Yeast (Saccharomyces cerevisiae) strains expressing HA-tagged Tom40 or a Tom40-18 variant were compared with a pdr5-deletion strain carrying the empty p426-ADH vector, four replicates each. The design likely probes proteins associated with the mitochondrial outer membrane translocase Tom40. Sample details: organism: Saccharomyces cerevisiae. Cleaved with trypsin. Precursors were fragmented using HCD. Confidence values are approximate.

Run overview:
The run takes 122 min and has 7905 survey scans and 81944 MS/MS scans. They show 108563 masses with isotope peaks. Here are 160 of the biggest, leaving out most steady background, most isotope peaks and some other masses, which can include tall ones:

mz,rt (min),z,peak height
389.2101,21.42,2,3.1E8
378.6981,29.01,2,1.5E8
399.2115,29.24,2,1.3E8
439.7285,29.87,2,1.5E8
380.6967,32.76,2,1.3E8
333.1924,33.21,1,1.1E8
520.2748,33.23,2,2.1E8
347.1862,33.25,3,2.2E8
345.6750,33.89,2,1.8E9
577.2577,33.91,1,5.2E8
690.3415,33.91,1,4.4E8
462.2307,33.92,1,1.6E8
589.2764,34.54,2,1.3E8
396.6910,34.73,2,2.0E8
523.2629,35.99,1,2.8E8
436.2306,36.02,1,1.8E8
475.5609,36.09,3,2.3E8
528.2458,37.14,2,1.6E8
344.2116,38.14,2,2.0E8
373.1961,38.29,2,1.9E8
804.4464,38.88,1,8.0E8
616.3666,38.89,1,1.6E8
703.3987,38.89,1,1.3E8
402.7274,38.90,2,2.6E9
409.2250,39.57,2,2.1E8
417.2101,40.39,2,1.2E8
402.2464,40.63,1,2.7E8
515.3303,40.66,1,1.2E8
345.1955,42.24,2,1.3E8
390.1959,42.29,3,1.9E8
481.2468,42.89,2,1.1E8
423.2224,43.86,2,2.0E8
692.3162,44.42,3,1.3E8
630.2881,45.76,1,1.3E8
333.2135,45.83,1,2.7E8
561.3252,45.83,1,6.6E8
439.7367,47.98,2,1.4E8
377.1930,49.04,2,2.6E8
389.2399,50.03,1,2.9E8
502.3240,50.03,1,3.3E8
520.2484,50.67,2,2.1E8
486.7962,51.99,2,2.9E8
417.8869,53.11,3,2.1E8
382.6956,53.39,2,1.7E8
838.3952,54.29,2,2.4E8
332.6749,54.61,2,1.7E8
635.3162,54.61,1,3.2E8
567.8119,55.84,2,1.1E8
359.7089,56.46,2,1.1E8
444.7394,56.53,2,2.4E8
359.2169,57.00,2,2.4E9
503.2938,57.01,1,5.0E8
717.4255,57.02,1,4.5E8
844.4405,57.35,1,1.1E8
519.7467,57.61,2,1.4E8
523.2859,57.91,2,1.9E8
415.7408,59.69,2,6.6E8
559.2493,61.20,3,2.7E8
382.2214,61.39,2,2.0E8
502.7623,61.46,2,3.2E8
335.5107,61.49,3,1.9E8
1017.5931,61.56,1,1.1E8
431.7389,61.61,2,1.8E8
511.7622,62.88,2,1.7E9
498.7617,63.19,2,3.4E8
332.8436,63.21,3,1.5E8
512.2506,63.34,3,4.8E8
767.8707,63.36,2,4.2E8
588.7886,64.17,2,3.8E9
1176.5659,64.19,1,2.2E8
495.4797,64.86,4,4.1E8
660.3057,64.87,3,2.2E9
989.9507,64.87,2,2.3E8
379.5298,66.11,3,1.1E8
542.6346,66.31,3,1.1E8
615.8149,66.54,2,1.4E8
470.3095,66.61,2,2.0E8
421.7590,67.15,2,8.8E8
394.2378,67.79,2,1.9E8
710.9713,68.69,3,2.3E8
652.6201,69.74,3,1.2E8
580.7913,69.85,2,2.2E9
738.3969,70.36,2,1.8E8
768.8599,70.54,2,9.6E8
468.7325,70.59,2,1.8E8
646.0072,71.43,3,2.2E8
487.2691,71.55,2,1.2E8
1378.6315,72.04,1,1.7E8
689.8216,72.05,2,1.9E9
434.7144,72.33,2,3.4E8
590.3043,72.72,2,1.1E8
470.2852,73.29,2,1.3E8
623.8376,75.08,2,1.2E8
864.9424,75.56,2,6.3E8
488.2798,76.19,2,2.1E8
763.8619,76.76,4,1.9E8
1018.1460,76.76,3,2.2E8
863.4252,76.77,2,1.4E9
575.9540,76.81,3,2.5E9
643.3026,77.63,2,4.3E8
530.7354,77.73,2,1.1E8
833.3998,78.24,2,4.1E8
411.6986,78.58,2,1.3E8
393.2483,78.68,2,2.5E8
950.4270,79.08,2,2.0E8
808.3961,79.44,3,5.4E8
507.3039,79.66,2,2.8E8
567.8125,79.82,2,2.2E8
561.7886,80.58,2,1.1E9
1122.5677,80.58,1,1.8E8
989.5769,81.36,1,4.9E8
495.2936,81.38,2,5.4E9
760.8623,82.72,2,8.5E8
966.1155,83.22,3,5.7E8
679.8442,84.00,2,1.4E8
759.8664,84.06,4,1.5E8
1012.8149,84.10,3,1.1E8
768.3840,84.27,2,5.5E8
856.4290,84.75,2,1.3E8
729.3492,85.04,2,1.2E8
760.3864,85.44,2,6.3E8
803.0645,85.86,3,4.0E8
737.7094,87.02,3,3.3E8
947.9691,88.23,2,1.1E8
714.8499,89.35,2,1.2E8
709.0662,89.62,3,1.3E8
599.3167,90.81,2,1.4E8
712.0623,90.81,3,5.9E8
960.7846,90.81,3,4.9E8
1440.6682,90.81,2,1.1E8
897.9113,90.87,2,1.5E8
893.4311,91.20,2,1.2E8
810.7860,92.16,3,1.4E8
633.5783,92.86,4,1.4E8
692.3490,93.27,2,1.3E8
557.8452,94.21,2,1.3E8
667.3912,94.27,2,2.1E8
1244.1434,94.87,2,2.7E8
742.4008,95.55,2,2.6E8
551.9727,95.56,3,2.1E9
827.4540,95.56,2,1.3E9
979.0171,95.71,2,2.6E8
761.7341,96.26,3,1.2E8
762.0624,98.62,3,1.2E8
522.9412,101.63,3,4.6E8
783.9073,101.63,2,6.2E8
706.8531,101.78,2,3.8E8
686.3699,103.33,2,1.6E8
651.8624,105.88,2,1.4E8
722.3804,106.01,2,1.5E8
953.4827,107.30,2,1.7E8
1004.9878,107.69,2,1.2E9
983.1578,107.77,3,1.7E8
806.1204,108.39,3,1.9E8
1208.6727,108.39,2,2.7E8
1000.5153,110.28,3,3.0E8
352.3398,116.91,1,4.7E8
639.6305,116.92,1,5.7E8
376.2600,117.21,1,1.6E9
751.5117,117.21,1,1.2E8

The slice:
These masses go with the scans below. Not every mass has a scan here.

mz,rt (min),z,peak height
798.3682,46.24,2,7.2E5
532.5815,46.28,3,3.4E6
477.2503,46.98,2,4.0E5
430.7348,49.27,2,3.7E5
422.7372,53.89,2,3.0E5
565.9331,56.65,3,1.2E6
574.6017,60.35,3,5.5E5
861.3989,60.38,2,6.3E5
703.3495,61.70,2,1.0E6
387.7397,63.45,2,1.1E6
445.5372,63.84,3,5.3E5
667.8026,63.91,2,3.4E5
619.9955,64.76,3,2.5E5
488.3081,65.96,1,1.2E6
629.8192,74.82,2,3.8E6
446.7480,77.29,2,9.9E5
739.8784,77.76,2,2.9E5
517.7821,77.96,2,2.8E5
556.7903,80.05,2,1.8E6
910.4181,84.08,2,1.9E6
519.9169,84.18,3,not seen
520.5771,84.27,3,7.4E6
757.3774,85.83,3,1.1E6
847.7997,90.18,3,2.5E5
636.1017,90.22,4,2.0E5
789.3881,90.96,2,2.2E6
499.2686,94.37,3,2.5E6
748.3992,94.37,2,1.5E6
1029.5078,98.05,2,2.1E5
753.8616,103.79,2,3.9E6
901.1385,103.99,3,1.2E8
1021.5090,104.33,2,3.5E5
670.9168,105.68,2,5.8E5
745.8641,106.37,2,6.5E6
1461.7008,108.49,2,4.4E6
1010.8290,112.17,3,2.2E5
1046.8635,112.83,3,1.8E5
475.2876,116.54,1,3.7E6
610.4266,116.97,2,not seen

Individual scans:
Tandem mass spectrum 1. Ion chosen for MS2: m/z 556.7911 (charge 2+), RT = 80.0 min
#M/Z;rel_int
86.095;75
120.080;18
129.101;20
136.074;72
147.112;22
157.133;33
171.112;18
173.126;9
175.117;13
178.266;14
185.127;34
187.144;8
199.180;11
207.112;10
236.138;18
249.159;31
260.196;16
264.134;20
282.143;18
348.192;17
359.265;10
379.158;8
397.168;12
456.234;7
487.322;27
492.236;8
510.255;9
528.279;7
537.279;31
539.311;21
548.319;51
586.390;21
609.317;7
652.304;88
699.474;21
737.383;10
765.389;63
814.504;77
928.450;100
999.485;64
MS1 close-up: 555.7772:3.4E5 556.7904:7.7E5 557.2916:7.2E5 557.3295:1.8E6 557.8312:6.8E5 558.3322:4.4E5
Putative peptide: IAYIDNTFR [secure]
Annotated peaks:
immonium L/I	86.095
immonium F	120.080
immonium Y	136.074
a2	157.133
y1	175.117
b2	185.127
b3	348.192
y4	537.279
y5	652.304
y6	765.389
y7	928.450
y8	999.485

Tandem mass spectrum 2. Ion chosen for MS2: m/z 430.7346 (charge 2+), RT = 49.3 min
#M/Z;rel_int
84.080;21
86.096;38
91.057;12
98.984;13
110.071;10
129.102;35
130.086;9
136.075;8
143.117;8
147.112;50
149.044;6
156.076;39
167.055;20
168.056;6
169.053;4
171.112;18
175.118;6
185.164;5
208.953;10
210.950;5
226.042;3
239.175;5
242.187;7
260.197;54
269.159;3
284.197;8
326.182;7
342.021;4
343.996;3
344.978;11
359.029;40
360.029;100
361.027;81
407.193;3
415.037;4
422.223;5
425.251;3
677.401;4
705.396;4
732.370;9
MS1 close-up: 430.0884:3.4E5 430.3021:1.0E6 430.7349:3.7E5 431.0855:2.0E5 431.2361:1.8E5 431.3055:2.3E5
Putative peptide: KGSYVGIH [probable]
Annotated peaks:
immonium K-NH3	84.080
immonium L/I	86.096
immonium H	110.071
immonium Y	136.075
y1	156.076
y2	269.159
y3	326.182
precursor-NH3++	422.223
y4	425.251
a7	677.401
b7	705.396
y7	732.370

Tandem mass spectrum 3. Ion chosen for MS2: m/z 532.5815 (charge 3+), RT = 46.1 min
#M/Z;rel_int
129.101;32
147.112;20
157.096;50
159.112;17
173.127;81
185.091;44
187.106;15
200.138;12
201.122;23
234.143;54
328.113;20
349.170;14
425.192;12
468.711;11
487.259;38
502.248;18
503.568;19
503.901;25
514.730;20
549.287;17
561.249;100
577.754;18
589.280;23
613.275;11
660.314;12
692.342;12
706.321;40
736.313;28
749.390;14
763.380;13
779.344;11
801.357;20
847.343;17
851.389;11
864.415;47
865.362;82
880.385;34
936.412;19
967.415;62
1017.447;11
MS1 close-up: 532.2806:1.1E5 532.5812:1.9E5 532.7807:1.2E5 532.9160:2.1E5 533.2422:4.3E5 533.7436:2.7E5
Putative peptide: SPSVAHNENVPDDSK [secure]
Annotated peaks:
y1-H2O	129.101
y1	147.112
a2	157.096
b2	185.091
y2	234.143
int(PDD)	328.113
y3	349.170
b9++	468.711
y14+++	503.568
y14+++ 13C	503.901
y5	561.249
y10++	577.754
y11++	613.275
y6	660.314
y13++	706.321
b9	936.412
y9	1017.447

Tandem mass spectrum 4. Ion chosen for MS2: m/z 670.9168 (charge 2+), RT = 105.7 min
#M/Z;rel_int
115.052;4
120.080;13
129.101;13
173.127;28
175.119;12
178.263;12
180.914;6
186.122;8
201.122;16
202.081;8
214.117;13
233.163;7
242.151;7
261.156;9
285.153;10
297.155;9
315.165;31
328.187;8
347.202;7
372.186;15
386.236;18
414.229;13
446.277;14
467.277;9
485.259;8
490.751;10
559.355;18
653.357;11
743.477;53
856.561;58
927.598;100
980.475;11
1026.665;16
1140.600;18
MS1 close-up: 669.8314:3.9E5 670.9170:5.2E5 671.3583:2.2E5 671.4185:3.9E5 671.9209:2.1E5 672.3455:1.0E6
Putative peptide: LSNVALALIVATR [secure]
Annotated peaks:
a2	173.127
y1	175.119
int(NV-CO)	186.122
b2	201.122
int(SN)	202.081
int(NV)	214.117
int(NVA)	285.153
b3-H2O	297.155
b3	315.165
y3	347.202
int(SNVA)	372.186
a4	386.236
b4	414.229
y4	446.277
y5	559.355
y7	743.477
y8	856.561
y9	927.598
y10	1026.665

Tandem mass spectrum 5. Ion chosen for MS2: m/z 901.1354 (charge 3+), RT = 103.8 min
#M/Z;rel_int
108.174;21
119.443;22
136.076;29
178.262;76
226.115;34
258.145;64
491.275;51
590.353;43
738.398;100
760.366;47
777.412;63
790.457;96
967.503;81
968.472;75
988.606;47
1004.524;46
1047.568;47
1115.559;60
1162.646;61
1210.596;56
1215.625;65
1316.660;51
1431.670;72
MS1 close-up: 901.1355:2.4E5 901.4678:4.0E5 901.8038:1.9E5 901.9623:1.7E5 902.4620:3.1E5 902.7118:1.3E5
Putative peptide: VDGAVGNLGNAIEVTEDGSIVTVVSSAK [probable]
Annotated peaks:
int(GSI)	258.145
y5	491.275
y6	590.353
y8	790.457
b11	968.472
y12	1162.646
b13	1210.596
y25++	1215.625

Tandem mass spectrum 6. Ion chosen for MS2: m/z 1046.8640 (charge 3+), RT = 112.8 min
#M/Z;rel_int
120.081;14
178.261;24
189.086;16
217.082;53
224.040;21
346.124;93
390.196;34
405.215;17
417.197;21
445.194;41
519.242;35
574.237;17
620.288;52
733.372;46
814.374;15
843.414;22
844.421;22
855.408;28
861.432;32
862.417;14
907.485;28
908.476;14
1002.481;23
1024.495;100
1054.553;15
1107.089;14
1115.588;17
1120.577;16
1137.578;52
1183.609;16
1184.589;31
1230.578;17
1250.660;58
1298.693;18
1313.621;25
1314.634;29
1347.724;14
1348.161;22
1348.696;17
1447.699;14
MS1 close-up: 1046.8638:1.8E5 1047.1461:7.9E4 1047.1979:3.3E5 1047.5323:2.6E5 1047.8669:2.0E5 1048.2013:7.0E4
Putative peptide: SEEVPQGSTLGVDFIDTLLLYQLTENEK [probable]
Annotated peaks:
immonium F	120.081
a2	189.086
b2	217.082
b3	346.124
y3	390.196
int(LYQ)	405.215
a4	417.197
b4	445.194
y4	519.242
y5	620.288
y6	733.372
y7-H2O	843.414
y7-H2O 13C	844.421
y7	861.432
y8	1024.495
y9	1137.578
b12	1184.589
y10	1250.660

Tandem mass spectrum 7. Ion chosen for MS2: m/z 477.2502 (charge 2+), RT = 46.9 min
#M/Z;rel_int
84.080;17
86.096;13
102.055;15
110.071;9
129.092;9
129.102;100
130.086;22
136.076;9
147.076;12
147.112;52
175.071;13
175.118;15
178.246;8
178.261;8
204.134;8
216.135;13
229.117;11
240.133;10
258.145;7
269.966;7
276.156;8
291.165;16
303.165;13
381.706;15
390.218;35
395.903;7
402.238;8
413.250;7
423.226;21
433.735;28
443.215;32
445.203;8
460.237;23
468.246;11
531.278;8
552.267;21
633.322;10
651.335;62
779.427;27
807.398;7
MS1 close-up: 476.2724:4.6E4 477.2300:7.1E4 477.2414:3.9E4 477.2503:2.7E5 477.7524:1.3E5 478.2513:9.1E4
Putative peptide: SSKVEFEK [secure]
Annotated peaks:
immonium K-NH3	84.080
immonium E	102.055
y1-H2O	129.102
y1-NH3	130.086
a2	147.076
y1	147.112
b2	175.071
int(SK)	216.135
int(VE)	229.117
y2-H2O	258.145
y2	276.156
b3	303.165
y6-NH3++	381.706
y6++	390.218
b4	402.238
y3	423.226
y7++	433.735
precursor-H2O++	468.246
b5	531.278
y4	552.267
y5-H2O	633.322
y5	651.335
y6	779.427

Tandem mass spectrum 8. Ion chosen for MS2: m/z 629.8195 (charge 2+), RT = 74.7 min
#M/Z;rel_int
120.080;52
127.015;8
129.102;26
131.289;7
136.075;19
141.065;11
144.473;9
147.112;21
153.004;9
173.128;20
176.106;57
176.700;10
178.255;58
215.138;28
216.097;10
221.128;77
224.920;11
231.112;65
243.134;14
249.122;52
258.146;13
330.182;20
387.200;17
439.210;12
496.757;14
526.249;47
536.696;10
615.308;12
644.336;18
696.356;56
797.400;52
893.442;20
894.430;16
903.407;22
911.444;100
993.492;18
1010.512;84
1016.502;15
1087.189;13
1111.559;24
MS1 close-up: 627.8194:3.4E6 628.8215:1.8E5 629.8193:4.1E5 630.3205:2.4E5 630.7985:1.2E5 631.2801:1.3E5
Putative peptide: FTVNTGISYEK [secure]
Annotated peaks:
immonium F	120.080
y1-H2O	129.102
immonium Y	136.075
y1	147.112
int(NT)	216.097
a2	221.128
b2-H2O	231.112
b2	249.122
y2-H2O	258.146
b3-H2O	330.182
y9-H2O++	496.757
y4	526.249
y6	696.356
y7	797.400
y8	911.444
y9-NH3	993.492
y9	1010.512
y10	1111.559

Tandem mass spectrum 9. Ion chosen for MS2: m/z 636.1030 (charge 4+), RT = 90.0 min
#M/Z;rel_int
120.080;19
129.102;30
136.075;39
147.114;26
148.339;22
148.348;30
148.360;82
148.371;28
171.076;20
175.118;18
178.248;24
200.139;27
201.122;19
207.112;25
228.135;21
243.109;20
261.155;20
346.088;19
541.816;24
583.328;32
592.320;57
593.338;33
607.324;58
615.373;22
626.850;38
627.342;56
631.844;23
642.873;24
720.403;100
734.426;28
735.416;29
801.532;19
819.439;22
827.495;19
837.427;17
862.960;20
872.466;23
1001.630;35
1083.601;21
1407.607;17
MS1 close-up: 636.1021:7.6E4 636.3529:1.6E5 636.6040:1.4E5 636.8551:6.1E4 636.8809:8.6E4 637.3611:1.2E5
Putative peptide: NIIHELPPTNQVLSLHTM[+15.9949]LLNK [probable]
Annotated peaks:
y1-H2O	129.102
y1	147.114
a2	200.139
b2	228.135
y2	261.155
y10++	593.338
b5	607.324
precursor-NH3++++	631.844
y11++	642.873
b6	720.403
y6	735.416
y15++	862.960
y7	872.466

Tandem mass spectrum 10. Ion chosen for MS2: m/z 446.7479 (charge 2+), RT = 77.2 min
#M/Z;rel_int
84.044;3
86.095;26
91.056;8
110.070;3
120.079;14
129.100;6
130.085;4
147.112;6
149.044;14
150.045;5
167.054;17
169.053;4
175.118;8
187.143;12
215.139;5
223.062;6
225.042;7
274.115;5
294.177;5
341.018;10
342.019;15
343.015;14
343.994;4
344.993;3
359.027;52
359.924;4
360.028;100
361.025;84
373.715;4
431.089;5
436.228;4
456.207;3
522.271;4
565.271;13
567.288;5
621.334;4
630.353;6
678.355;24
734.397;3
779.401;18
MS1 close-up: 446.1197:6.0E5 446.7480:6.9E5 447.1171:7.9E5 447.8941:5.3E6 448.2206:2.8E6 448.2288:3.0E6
Putative peptide: ITIENFR [probable]
Annotated peaks:
immonium E-H2O	84.044
immonium L/I	86.095
immonium F	120.079
y1	175.118
a2	187.143
b2	215.139
y3	436.228
y4	565.271
y5	678.355
y6	779.401

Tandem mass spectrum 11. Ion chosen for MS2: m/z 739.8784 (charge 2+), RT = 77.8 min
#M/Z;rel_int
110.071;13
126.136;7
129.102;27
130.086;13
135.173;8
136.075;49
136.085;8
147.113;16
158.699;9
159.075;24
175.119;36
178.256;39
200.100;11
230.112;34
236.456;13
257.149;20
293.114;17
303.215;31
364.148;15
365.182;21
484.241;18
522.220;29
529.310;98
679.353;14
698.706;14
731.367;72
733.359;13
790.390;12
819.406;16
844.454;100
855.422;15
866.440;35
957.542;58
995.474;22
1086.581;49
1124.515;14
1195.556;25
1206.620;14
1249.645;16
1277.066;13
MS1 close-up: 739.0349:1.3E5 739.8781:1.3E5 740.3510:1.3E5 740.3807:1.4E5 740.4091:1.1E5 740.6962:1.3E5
Putative peptide: SAAYEILSDPEKR [secure]
Annotated peaks:
immonium Y	136.075
b2	159.075
y1	175.119
b3	230.112
int(YE)	293.114
y2	303.215
int(AYE)	364.148
b5	522.220
y4	529.310
y6	731.367
y7	844.454
y8	957.542
y9	1086.581
y10	1249.645

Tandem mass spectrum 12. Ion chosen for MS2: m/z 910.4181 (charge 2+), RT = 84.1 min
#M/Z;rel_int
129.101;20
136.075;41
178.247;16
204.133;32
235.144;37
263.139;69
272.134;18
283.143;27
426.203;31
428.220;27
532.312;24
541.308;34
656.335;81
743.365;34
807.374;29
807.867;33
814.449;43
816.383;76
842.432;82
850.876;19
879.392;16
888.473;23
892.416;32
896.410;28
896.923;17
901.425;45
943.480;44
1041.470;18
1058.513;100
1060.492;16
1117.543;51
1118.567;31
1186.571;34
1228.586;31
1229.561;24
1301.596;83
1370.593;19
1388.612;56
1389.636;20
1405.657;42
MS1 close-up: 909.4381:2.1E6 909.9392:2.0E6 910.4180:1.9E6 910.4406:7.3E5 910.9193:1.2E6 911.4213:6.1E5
Putative peptide: RDGVLDSVTDQDSKDS[-18.0106]T [uncertain] / RDGVLDSVTDQDSKD[-18.0106]ST [outside chance] / RDGVLDSVTDQDSKDST[-18.0106] [outside chance] / RDGVLDSVTDQDS[-18.0106]KDST [outside chance]
Same sequence; the site is what is uncertain.
Annotated peaks (top candidate):
b2	272.134
b4	428.220
b5	541.308
b6	656.335
b7	743.365
b15-H2O++	807.374
b15-NH3++	807.867
b15++	816.383
b8	842.432
b16++	850.876
precursor-H2O++	901.425
b9	943.480
b10-NH3	1041.470
b10	1058.513
b11	1186.571
b12	1301.596
b13-H2O	1370.593
b13	1388.612

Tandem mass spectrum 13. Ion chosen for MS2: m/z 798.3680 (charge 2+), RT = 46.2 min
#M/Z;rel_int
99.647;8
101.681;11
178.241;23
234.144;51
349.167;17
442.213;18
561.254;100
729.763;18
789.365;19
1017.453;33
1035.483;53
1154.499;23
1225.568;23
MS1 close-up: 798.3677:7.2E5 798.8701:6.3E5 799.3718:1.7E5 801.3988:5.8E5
Same neutral mass as scan 3, in a different charge state and at about the same time. Recurring here: that scan's y2, y3, y5 and y9.
Putative peptide: SPSVAHNENVPDDSK [probable]
Annotated peaks:
y2	234.144
y3	349.167
y5	561.254
precursor-H2O++	789.365
y9	1017.453
b10	1035.483
y10	1154.499
y11	1225.568

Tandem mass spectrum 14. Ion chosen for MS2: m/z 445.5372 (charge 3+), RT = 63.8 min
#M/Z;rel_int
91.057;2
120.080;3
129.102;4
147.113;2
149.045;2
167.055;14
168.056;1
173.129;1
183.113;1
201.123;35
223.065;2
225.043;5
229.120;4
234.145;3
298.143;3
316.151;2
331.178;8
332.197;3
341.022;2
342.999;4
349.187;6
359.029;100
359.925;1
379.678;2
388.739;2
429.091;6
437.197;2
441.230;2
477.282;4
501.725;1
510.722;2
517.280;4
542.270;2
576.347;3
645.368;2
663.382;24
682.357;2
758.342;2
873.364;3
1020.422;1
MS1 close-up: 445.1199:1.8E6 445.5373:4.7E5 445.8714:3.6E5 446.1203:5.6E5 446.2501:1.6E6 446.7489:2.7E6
Putative peptide: NSLFDSETHER [probable]
Annotated peaks:
immonium F	120.080
b3-NH3	298.143
y6++	379.678
y7++	437.197
y8-H2O++	501.725
y8++	510.722
y4	542.270
y6	758.342
y7	873.364
y8	1020.422

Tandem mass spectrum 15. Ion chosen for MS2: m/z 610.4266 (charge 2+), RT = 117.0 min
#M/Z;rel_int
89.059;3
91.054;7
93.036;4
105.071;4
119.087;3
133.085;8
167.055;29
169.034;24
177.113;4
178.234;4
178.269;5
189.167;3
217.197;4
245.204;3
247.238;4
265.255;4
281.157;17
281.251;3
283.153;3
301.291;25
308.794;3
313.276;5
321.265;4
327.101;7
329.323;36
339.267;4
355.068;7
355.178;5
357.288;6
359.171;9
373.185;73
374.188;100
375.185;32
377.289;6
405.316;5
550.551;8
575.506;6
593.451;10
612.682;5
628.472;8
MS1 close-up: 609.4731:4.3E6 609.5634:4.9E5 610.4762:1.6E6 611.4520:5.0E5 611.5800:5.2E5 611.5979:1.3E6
Putative peptide: unknown

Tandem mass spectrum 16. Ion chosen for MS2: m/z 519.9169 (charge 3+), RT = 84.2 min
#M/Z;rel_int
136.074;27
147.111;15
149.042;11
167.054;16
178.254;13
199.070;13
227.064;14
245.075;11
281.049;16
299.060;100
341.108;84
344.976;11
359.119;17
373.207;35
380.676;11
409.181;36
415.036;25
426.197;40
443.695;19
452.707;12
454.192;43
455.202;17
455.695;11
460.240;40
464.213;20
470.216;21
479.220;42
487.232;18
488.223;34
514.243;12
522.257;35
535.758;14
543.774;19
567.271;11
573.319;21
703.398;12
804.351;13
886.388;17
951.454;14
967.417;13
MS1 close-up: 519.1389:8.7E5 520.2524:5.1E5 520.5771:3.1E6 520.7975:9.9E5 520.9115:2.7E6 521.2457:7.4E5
Putative peptide: unassigned

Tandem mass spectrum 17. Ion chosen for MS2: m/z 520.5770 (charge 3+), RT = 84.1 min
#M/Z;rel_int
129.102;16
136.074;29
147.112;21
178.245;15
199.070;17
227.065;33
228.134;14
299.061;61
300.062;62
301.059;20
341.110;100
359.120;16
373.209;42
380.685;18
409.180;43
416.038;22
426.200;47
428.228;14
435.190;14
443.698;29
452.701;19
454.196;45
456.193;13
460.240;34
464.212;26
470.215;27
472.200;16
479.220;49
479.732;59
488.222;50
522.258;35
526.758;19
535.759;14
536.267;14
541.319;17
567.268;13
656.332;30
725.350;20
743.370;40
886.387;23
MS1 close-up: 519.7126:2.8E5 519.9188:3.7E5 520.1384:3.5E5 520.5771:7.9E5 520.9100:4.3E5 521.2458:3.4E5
Putative peptide: unidentified

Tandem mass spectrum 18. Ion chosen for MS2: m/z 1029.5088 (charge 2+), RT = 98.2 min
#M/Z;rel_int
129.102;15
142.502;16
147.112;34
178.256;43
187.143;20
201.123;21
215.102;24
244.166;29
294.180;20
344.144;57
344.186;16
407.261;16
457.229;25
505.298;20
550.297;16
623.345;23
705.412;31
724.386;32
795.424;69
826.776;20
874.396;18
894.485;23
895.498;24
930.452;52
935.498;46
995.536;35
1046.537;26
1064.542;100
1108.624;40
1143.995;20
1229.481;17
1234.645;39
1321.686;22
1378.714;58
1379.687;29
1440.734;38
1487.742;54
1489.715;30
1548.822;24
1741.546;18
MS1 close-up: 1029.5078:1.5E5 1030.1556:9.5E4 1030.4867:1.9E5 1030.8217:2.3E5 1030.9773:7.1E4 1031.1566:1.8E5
Putative peptide: DVSSTQGM[+15.9949]QLTVATSELFK [secure]
Annotated peaks:
y1-H2O	129.102
y1	147.112
b2	215.102
y2	294.180
y3	407.261
y5	623.345
y6	724.386
y7	795.424
y8	894.485
y9	995.536
y10	1108.624
y13	1440.734

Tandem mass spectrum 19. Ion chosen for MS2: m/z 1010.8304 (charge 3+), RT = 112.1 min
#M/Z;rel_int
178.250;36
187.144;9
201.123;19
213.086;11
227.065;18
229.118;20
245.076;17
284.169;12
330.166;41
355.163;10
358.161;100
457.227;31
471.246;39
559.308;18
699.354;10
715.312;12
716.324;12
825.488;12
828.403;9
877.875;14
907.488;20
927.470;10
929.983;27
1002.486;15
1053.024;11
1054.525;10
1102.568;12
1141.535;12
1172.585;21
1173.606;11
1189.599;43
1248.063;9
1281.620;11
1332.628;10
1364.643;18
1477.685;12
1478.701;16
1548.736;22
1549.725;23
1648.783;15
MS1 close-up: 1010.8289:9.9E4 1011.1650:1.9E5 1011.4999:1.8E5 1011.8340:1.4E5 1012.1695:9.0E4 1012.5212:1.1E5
Putative peptide: [+42.0106]-SDILDEIVIEDVVANC[+71.0371]PQEFLQYHK [probable]
Annotated peaks:
int(DI-CO)	201.123
b2-H2O	227.065
int(DI)	229.118
b2	245.076
y2	284.169
a3	330.166
int(PQE)	355.163
b3	358.161
int(DILD)	457.227
b4	471.246
b6	715.312
b7	828.403
b8	927.470
y9-NH3	1172.585
y9	1189.599
y11	1477.685
y11 13C	1478.701
y12	1548.736

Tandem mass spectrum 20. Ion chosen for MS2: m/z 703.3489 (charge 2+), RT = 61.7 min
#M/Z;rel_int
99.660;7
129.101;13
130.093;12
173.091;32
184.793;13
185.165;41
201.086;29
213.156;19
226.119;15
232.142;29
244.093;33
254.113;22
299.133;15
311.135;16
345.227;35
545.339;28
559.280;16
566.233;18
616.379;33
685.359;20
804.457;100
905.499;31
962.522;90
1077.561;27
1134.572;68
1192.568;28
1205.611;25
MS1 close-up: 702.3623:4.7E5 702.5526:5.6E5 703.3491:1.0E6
Putative peptide: EAAGDGTTSATVLGR [secure]
Annotated peaks:
a2	173.091
b2	201.086
y2	232.142
int(AGD)	244.093
b3-H2O	254.113
b4-H2O	311.135
y3	345.227
y5	545.339
y12-NH3++	559.280
y6	616.379
y8	804.457
y9	905.499
y10	962.522
y11	1077.561
y12	1134.572
y13	1205.611

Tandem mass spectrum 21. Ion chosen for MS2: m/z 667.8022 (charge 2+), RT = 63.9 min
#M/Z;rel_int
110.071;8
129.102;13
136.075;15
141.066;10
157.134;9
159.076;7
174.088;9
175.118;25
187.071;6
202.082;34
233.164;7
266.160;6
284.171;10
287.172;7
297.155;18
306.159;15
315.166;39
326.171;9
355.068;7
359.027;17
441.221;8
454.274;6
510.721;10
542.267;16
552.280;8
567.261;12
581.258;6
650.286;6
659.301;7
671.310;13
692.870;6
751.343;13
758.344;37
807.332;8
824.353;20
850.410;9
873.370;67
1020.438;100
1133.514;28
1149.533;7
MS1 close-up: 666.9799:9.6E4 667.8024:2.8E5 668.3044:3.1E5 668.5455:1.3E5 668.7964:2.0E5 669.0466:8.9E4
The same neutral mass as scan 14, at another charge and at about the same time. Recurring here: that scan's y4, y6, y7, y8 and y8++.
Putative peptide: NSLFDSETHER [secure]
Annotated peaks:
immonium H	110.071
a2	174.088
y1	175.118
b2	202.082
a3	287.172
b3-H2O	297.155
b3	315.166
y3	441.221
y8++	510.721
y4	542.267
y9++	567.261
y5	671.310
y6	758.344
y7	873.370
y8	1020.438
y9	1133.514

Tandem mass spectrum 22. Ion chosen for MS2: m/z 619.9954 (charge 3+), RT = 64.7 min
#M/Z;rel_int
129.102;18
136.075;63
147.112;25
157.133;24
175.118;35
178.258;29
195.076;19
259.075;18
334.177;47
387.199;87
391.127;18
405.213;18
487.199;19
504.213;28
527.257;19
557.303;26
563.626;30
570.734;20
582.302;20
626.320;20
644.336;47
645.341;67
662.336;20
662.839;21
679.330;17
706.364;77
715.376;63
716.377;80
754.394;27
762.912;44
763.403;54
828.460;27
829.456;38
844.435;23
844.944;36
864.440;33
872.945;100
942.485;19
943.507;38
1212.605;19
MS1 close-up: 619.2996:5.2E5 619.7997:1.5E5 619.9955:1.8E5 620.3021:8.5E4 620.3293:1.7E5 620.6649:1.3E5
Putative peptide: IGYIAQHALQHVNEHK [secure]
Annotated peaks:
y1-H2O	129.102
immonium Y	136.075
y1	147.112
b3	334.177
int(GYIA)	405.213
y4	527.257
y15+++	582.302
y5	626.320
y11-NH3++	662.336
y11-NH3++ 13C	662.839
y12++	706.364
y13-NH3++	754.394
y13++	762.912
y14++	844.435
y15-NH3++	864.440
y15++	872.945
y10	1212.605

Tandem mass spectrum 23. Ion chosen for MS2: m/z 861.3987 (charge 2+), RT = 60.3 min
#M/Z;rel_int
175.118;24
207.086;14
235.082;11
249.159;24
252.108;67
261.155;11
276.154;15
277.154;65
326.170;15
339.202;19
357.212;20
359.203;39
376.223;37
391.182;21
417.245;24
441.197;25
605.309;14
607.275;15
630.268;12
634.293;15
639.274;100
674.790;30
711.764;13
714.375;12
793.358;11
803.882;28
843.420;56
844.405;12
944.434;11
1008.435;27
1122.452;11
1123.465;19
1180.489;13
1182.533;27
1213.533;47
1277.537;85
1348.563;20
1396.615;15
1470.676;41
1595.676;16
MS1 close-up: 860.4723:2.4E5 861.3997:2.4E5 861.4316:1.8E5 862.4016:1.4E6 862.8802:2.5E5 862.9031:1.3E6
Putative peptide: HNPQEC[+71.0371]LDNPELNK [probable]
Annotated peaks:
b2-NH3	235.082
b2	252.108
y2	261.155
y3-NH3	357.212
b11++	674.790
y6	714.375
b8	1008.435
b9	1122.452
b11	1348.563
y12	1470.676

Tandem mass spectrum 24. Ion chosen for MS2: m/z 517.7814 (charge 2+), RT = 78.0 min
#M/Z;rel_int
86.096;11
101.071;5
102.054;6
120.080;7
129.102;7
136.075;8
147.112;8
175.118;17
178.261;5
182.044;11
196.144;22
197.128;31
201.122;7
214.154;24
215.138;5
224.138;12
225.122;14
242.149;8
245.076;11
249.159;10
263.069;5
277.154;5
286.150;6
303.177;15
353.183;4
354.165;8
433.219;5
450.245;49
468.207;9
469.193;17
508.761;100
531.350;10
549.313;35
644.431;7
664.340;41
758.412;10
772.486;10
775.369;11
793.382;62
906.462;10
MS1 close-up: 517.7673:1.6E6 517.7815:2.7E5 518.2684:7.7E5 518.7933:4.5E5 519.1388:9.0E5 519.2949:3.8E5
Putative peptide: DM[+15.9949]QISAILK [probable]
Annotated peaks:
immonium L/I	86.096
immonium Q	101.071
y1-H2O	129.102
y1	147.112
b2	263.069
y5	531.350
y6	644.431
y7	772.486
b7	775.369
Another precursor seems to contribute: QLEDVFQR/2 at m/z 517.77, with y1 175.118, b2 242.149, y2 303.177, y3 450.245, y4 549.313, y5 664.340, y6 793.382, y7 906.462

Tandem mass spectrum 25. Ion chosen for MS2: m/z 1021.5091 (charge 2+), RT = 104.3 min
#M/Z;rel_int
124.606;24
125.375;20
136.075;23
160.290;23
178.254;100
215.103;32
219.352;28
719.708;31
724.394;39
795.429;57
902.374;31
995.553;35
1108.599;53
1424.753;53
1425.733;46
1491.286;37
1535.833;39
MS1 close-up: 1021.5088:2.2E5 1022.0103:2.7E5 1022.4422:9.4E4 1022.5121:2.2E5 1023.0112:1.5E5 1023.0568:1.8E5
Relative to scan 18, this peptide measures about 16.00 Da lighter. Shared peaks include scan 18's b2, y6, y7 and y9. Shifted by that mass: that scan's y13 to 1424.753.
Putative peptide: DVSSTQGMQLTVATSELFK [probable]
Annotated peaks:
b2	215.103
y6	724.394
y7	795.429
y9	995.553
y13	1424.753

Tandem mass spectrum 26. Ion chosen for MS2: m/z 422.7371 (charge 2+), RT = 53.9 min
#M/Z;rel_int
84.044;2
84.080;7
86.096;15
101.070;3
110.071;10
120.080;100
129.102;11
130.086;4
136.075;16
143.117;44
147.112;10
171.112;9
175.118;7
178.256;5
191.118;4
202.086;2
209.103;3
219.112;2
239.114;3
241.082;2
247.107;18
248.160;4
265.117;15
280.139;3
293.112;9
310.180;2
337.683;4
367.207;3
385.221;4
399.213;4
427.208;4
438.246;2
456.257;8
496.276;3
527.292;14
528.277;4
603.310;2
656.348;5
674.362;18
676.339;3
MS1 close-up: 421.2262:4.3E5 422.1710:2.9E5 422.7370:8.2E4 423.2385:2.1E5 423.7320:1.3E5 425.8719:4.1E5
Putative peptide: GIFAAHTK [secure]
Annotated peaks:
immonium K-NH3	84.080
immonium L/I	86.096
immonium H	110.071
immonium F	120.080
y1-H2O	129.102
y1-NH3	130.086
a2	143.117
y1	147.112
b2	171.112
int(FA-CO)	191.118
int(AH)	209.103
int(FA)	219.112
int(HT)	239.114
y2	248.160
int(AAH)	280.139
y6++	337.683
y3-H2O	367.207
y3	385.221
int(FAAH)	427.208
y4-H2O	438.246
y4	456.257
y5	527.292
y6-H2O	656.348
y6	674.362

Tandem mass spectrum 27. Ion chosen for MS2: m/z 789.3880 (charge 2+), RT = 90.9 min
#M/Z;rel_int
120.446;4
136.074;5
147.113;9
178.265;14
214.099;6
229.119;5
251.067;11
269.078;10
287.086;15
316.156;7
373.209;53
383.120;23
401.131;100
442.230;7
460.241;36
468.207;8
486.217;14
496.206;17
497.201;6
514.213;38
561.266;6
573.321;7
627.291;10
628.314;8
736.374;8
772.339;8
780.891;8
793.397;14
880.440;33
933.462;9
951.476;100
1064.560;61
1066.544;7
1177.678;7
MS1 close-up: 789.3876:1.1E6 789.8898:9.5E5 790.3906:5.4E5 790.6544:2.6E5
Putative peptide: [+42.0106]-EDNLIASGYLSPEK [probable]
Annotated peaks:
immonium Y	136.074
y1	147.113
b2-H2O	269.078
b2	287.086
y3	373.209
b3-H2O	383.120
b3	401.131
y4-H2O	442.230
y4	460.241
a4	486.217
b4-H2O	496.206
b4	514.213
y5	573.321
b5	627.291
y6	736.374
y7	793.397
y8	880.440
y9-H2O	933.462
y9	951.476
y10	1064.560

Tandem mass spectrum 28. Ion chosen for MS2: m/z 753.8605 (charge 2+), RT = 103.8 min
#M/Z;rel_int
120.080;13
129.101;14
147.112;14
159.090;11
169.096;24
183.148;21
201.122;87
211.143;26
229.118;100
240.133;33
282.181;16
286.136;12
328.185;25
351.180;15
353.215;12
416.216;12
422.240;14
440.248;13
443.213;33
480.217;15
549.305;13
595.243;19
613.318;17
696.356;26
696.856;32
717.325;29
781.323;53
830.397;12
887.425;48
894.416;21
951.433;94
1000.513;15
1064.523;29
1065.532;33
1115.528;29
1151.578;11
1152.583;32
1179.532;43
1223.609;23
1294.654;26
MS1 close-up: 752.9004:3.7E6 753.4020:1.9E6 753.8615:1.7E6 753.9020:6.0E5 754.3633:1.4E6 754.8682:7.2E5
Putative peptide: unknown

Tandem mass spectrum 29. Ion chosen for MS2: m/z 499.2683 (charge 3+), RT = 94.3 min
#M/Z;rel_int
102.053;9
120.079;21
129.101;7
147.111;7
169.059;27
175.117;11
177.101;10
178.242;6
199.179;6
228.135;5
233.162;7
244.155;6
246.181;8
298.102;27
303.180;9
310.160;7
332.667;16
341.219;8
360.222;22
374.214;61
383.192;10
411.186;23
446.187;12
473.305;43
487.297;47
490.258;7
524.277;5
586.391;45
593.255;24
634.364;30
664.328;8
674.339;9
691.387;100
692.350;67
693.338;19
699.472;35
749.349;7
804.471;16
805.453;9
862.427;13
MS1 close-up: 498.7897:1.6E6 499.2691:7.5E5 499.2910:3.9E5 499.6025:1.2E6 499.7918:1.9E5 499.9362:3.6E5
Putative peptide: SDKDFVIGFIAQR [secure]
Annotated peaks:
immonium F	120.079
y1	175.117
y4++	244.155
y2	303.180
y3	374.214
b4	446.187
y4	487.297
b5	593.255
y5	634.364
y6	691.387
y7	804.471
b8	862.427

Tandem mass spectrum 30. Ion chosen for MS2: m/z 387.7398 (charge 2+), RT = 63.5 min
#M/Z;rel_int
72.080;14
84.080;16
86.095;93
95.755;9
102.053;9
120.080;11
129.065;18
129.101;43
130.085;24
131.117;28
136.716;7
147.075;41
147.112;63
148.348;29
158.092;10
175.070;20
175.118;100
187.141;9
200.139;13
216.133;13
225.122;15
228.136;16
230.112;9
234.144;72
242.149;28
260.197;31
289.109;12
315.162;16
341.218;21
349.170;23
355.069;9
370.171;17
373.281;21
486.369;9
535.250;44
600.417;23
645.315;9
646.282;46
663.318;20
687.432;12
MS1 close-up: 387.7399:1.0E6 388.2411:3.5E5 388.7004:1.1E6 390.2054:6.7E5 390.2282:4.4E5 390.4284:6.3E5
Putative peptide: SSNILIK [secure]
Annotated peaks:
immonium K-NH3	84.080
immonium L/I	86.095
y1-H2O	129.101
y1-NH3	130.085
a2	147.075
y1	147.112
b2	175.070
y2	260.197
b3	289.109
int(SNI)	315.162
int(NIL)	341.218
y3	373.281
y4	486.369
y5	600.417
y6	687.432

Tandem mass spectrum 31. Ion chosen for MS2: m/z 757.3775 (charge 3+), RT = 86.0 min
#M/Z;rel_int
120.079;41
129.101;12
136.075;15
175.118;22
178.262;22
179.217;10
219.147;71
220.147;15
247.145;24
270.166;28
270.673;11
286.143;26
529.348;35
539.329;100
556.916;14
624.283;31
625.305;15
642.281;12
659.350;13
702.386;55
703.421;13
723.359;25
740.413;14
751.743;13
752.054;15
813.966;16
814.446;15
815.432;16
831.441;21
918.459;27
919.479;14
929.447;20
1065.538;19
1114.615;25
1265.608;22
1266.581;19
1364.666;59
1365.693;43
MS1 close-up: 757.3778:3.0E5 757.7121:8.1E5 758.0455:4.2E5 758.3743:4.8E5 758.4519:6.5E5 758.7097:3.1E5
Putative peptide: no peptide assigned

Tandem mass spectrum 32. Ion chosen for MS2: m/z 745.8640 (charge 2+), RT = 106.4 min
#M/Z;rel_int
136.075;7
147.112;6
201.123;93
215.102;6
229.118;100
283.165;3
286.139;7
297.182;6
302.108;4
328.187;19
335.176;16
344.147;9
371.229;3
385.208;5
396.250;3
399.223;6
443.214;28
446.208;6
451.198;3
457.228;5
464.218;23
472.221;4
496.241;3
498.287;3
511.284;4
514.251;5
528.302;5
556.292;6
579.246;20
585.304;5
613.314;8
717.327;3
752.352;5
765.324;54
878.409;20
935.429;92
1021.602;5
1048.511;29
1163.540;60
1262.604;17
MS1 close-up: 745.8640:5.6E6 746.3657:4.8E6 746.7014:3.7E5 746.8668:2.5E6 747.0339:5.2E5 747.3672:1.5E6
Putative peptide: DLVDLGIWDEGMK [secure]
Annotated peaks:
y1	147.112
a2	201.123
int(VD)	215.102
b2	229.118
int(DLG)	286.139
b3	328.187
y3	335.176
int(VDLG)	385.208
int(DLGI)	399.223
b4	443.214
y4-H2O	446.208
y4	464.218
int(GIWD)	472.221
a5	528.302
b5	556.292
y5	579.246
b6	613.314
y6	765.324
y7	878.409
y8	935.429
y9	1048.511
y10	1163.540
y11	1262.604

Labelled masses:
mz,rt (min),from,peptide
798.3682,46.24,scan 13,SPSVAHNENVPDDSK
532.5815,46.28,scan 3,SPSVAHNENVPDDSK
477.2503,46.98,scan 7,SSKVEFEK
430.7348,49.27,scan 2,KGSYVGIH
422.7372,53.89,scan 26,GIFAAHTK
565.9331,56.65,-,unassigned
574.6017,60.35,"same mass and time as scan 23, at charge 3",HNPQEC[+71.0371]LDNPELNK
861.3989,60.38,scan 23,HNPQEC[+71.0371]LDNPELNK
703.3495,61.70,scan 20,EAAGDGTTSATVLGR
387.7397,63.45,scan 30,SSNILIK
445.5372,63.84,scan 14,NSLFDSETHER
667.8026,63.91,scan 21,NSLFDSETHER
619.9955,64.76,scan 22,IGYIAQHALQHVNEHK
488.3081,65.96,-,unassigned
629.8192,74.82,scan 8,FTVNTGISYEK
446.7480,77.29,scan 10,ITIENFR
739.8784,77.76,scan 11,SAAYEILSDPEKR
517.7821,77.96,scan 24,DM[+15.9949]QISAILK
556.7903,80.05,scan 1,IAYIDNTFR
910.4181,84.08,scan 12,RDGVLDSVTDQDSKDS[-18.0106]T (site uncertain)
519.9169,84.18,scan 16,unassigned
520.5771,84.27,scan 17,unassigned
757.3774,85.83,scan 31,unassigned
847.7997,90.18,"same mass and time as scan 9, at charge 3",NIIHELPPTNQVLSLHTM[+15.9949]LLNK
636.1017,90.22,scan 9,NIIHELPPTNQVLSLHTM[+15.9949]LLNK
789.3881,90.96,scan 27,[+42.0106]-EDNLIASGYLSPEK
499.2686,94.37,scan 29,SDKDFVIGFIAQR
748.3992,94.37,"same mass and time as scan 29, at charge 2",SDKDFVIGFIAQR
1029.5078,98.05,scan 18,DVSSTQGM[+15.9949]QLTVATSELFK
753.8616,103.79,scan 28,unassigned
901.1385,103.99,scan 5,VDGAVGNLGNAIEVTEDGSIVTVVSSAK
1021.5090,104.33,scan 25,DVSSTQGMQLTVATSELFK
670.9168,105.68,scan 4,LSNVALALIVATR
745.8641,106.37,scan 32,DLVDLGIWDEGMK
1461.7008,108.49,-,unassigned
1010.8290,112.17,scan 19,[+42.0106]-SDILDEIVIEDVVANC[+71.0371]PQEFLQYHK
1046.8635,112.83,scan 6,SEEVPQGSTLGVDFIDTLLLYQLTENEK
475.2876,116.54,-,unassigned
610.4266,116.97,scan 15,unassigned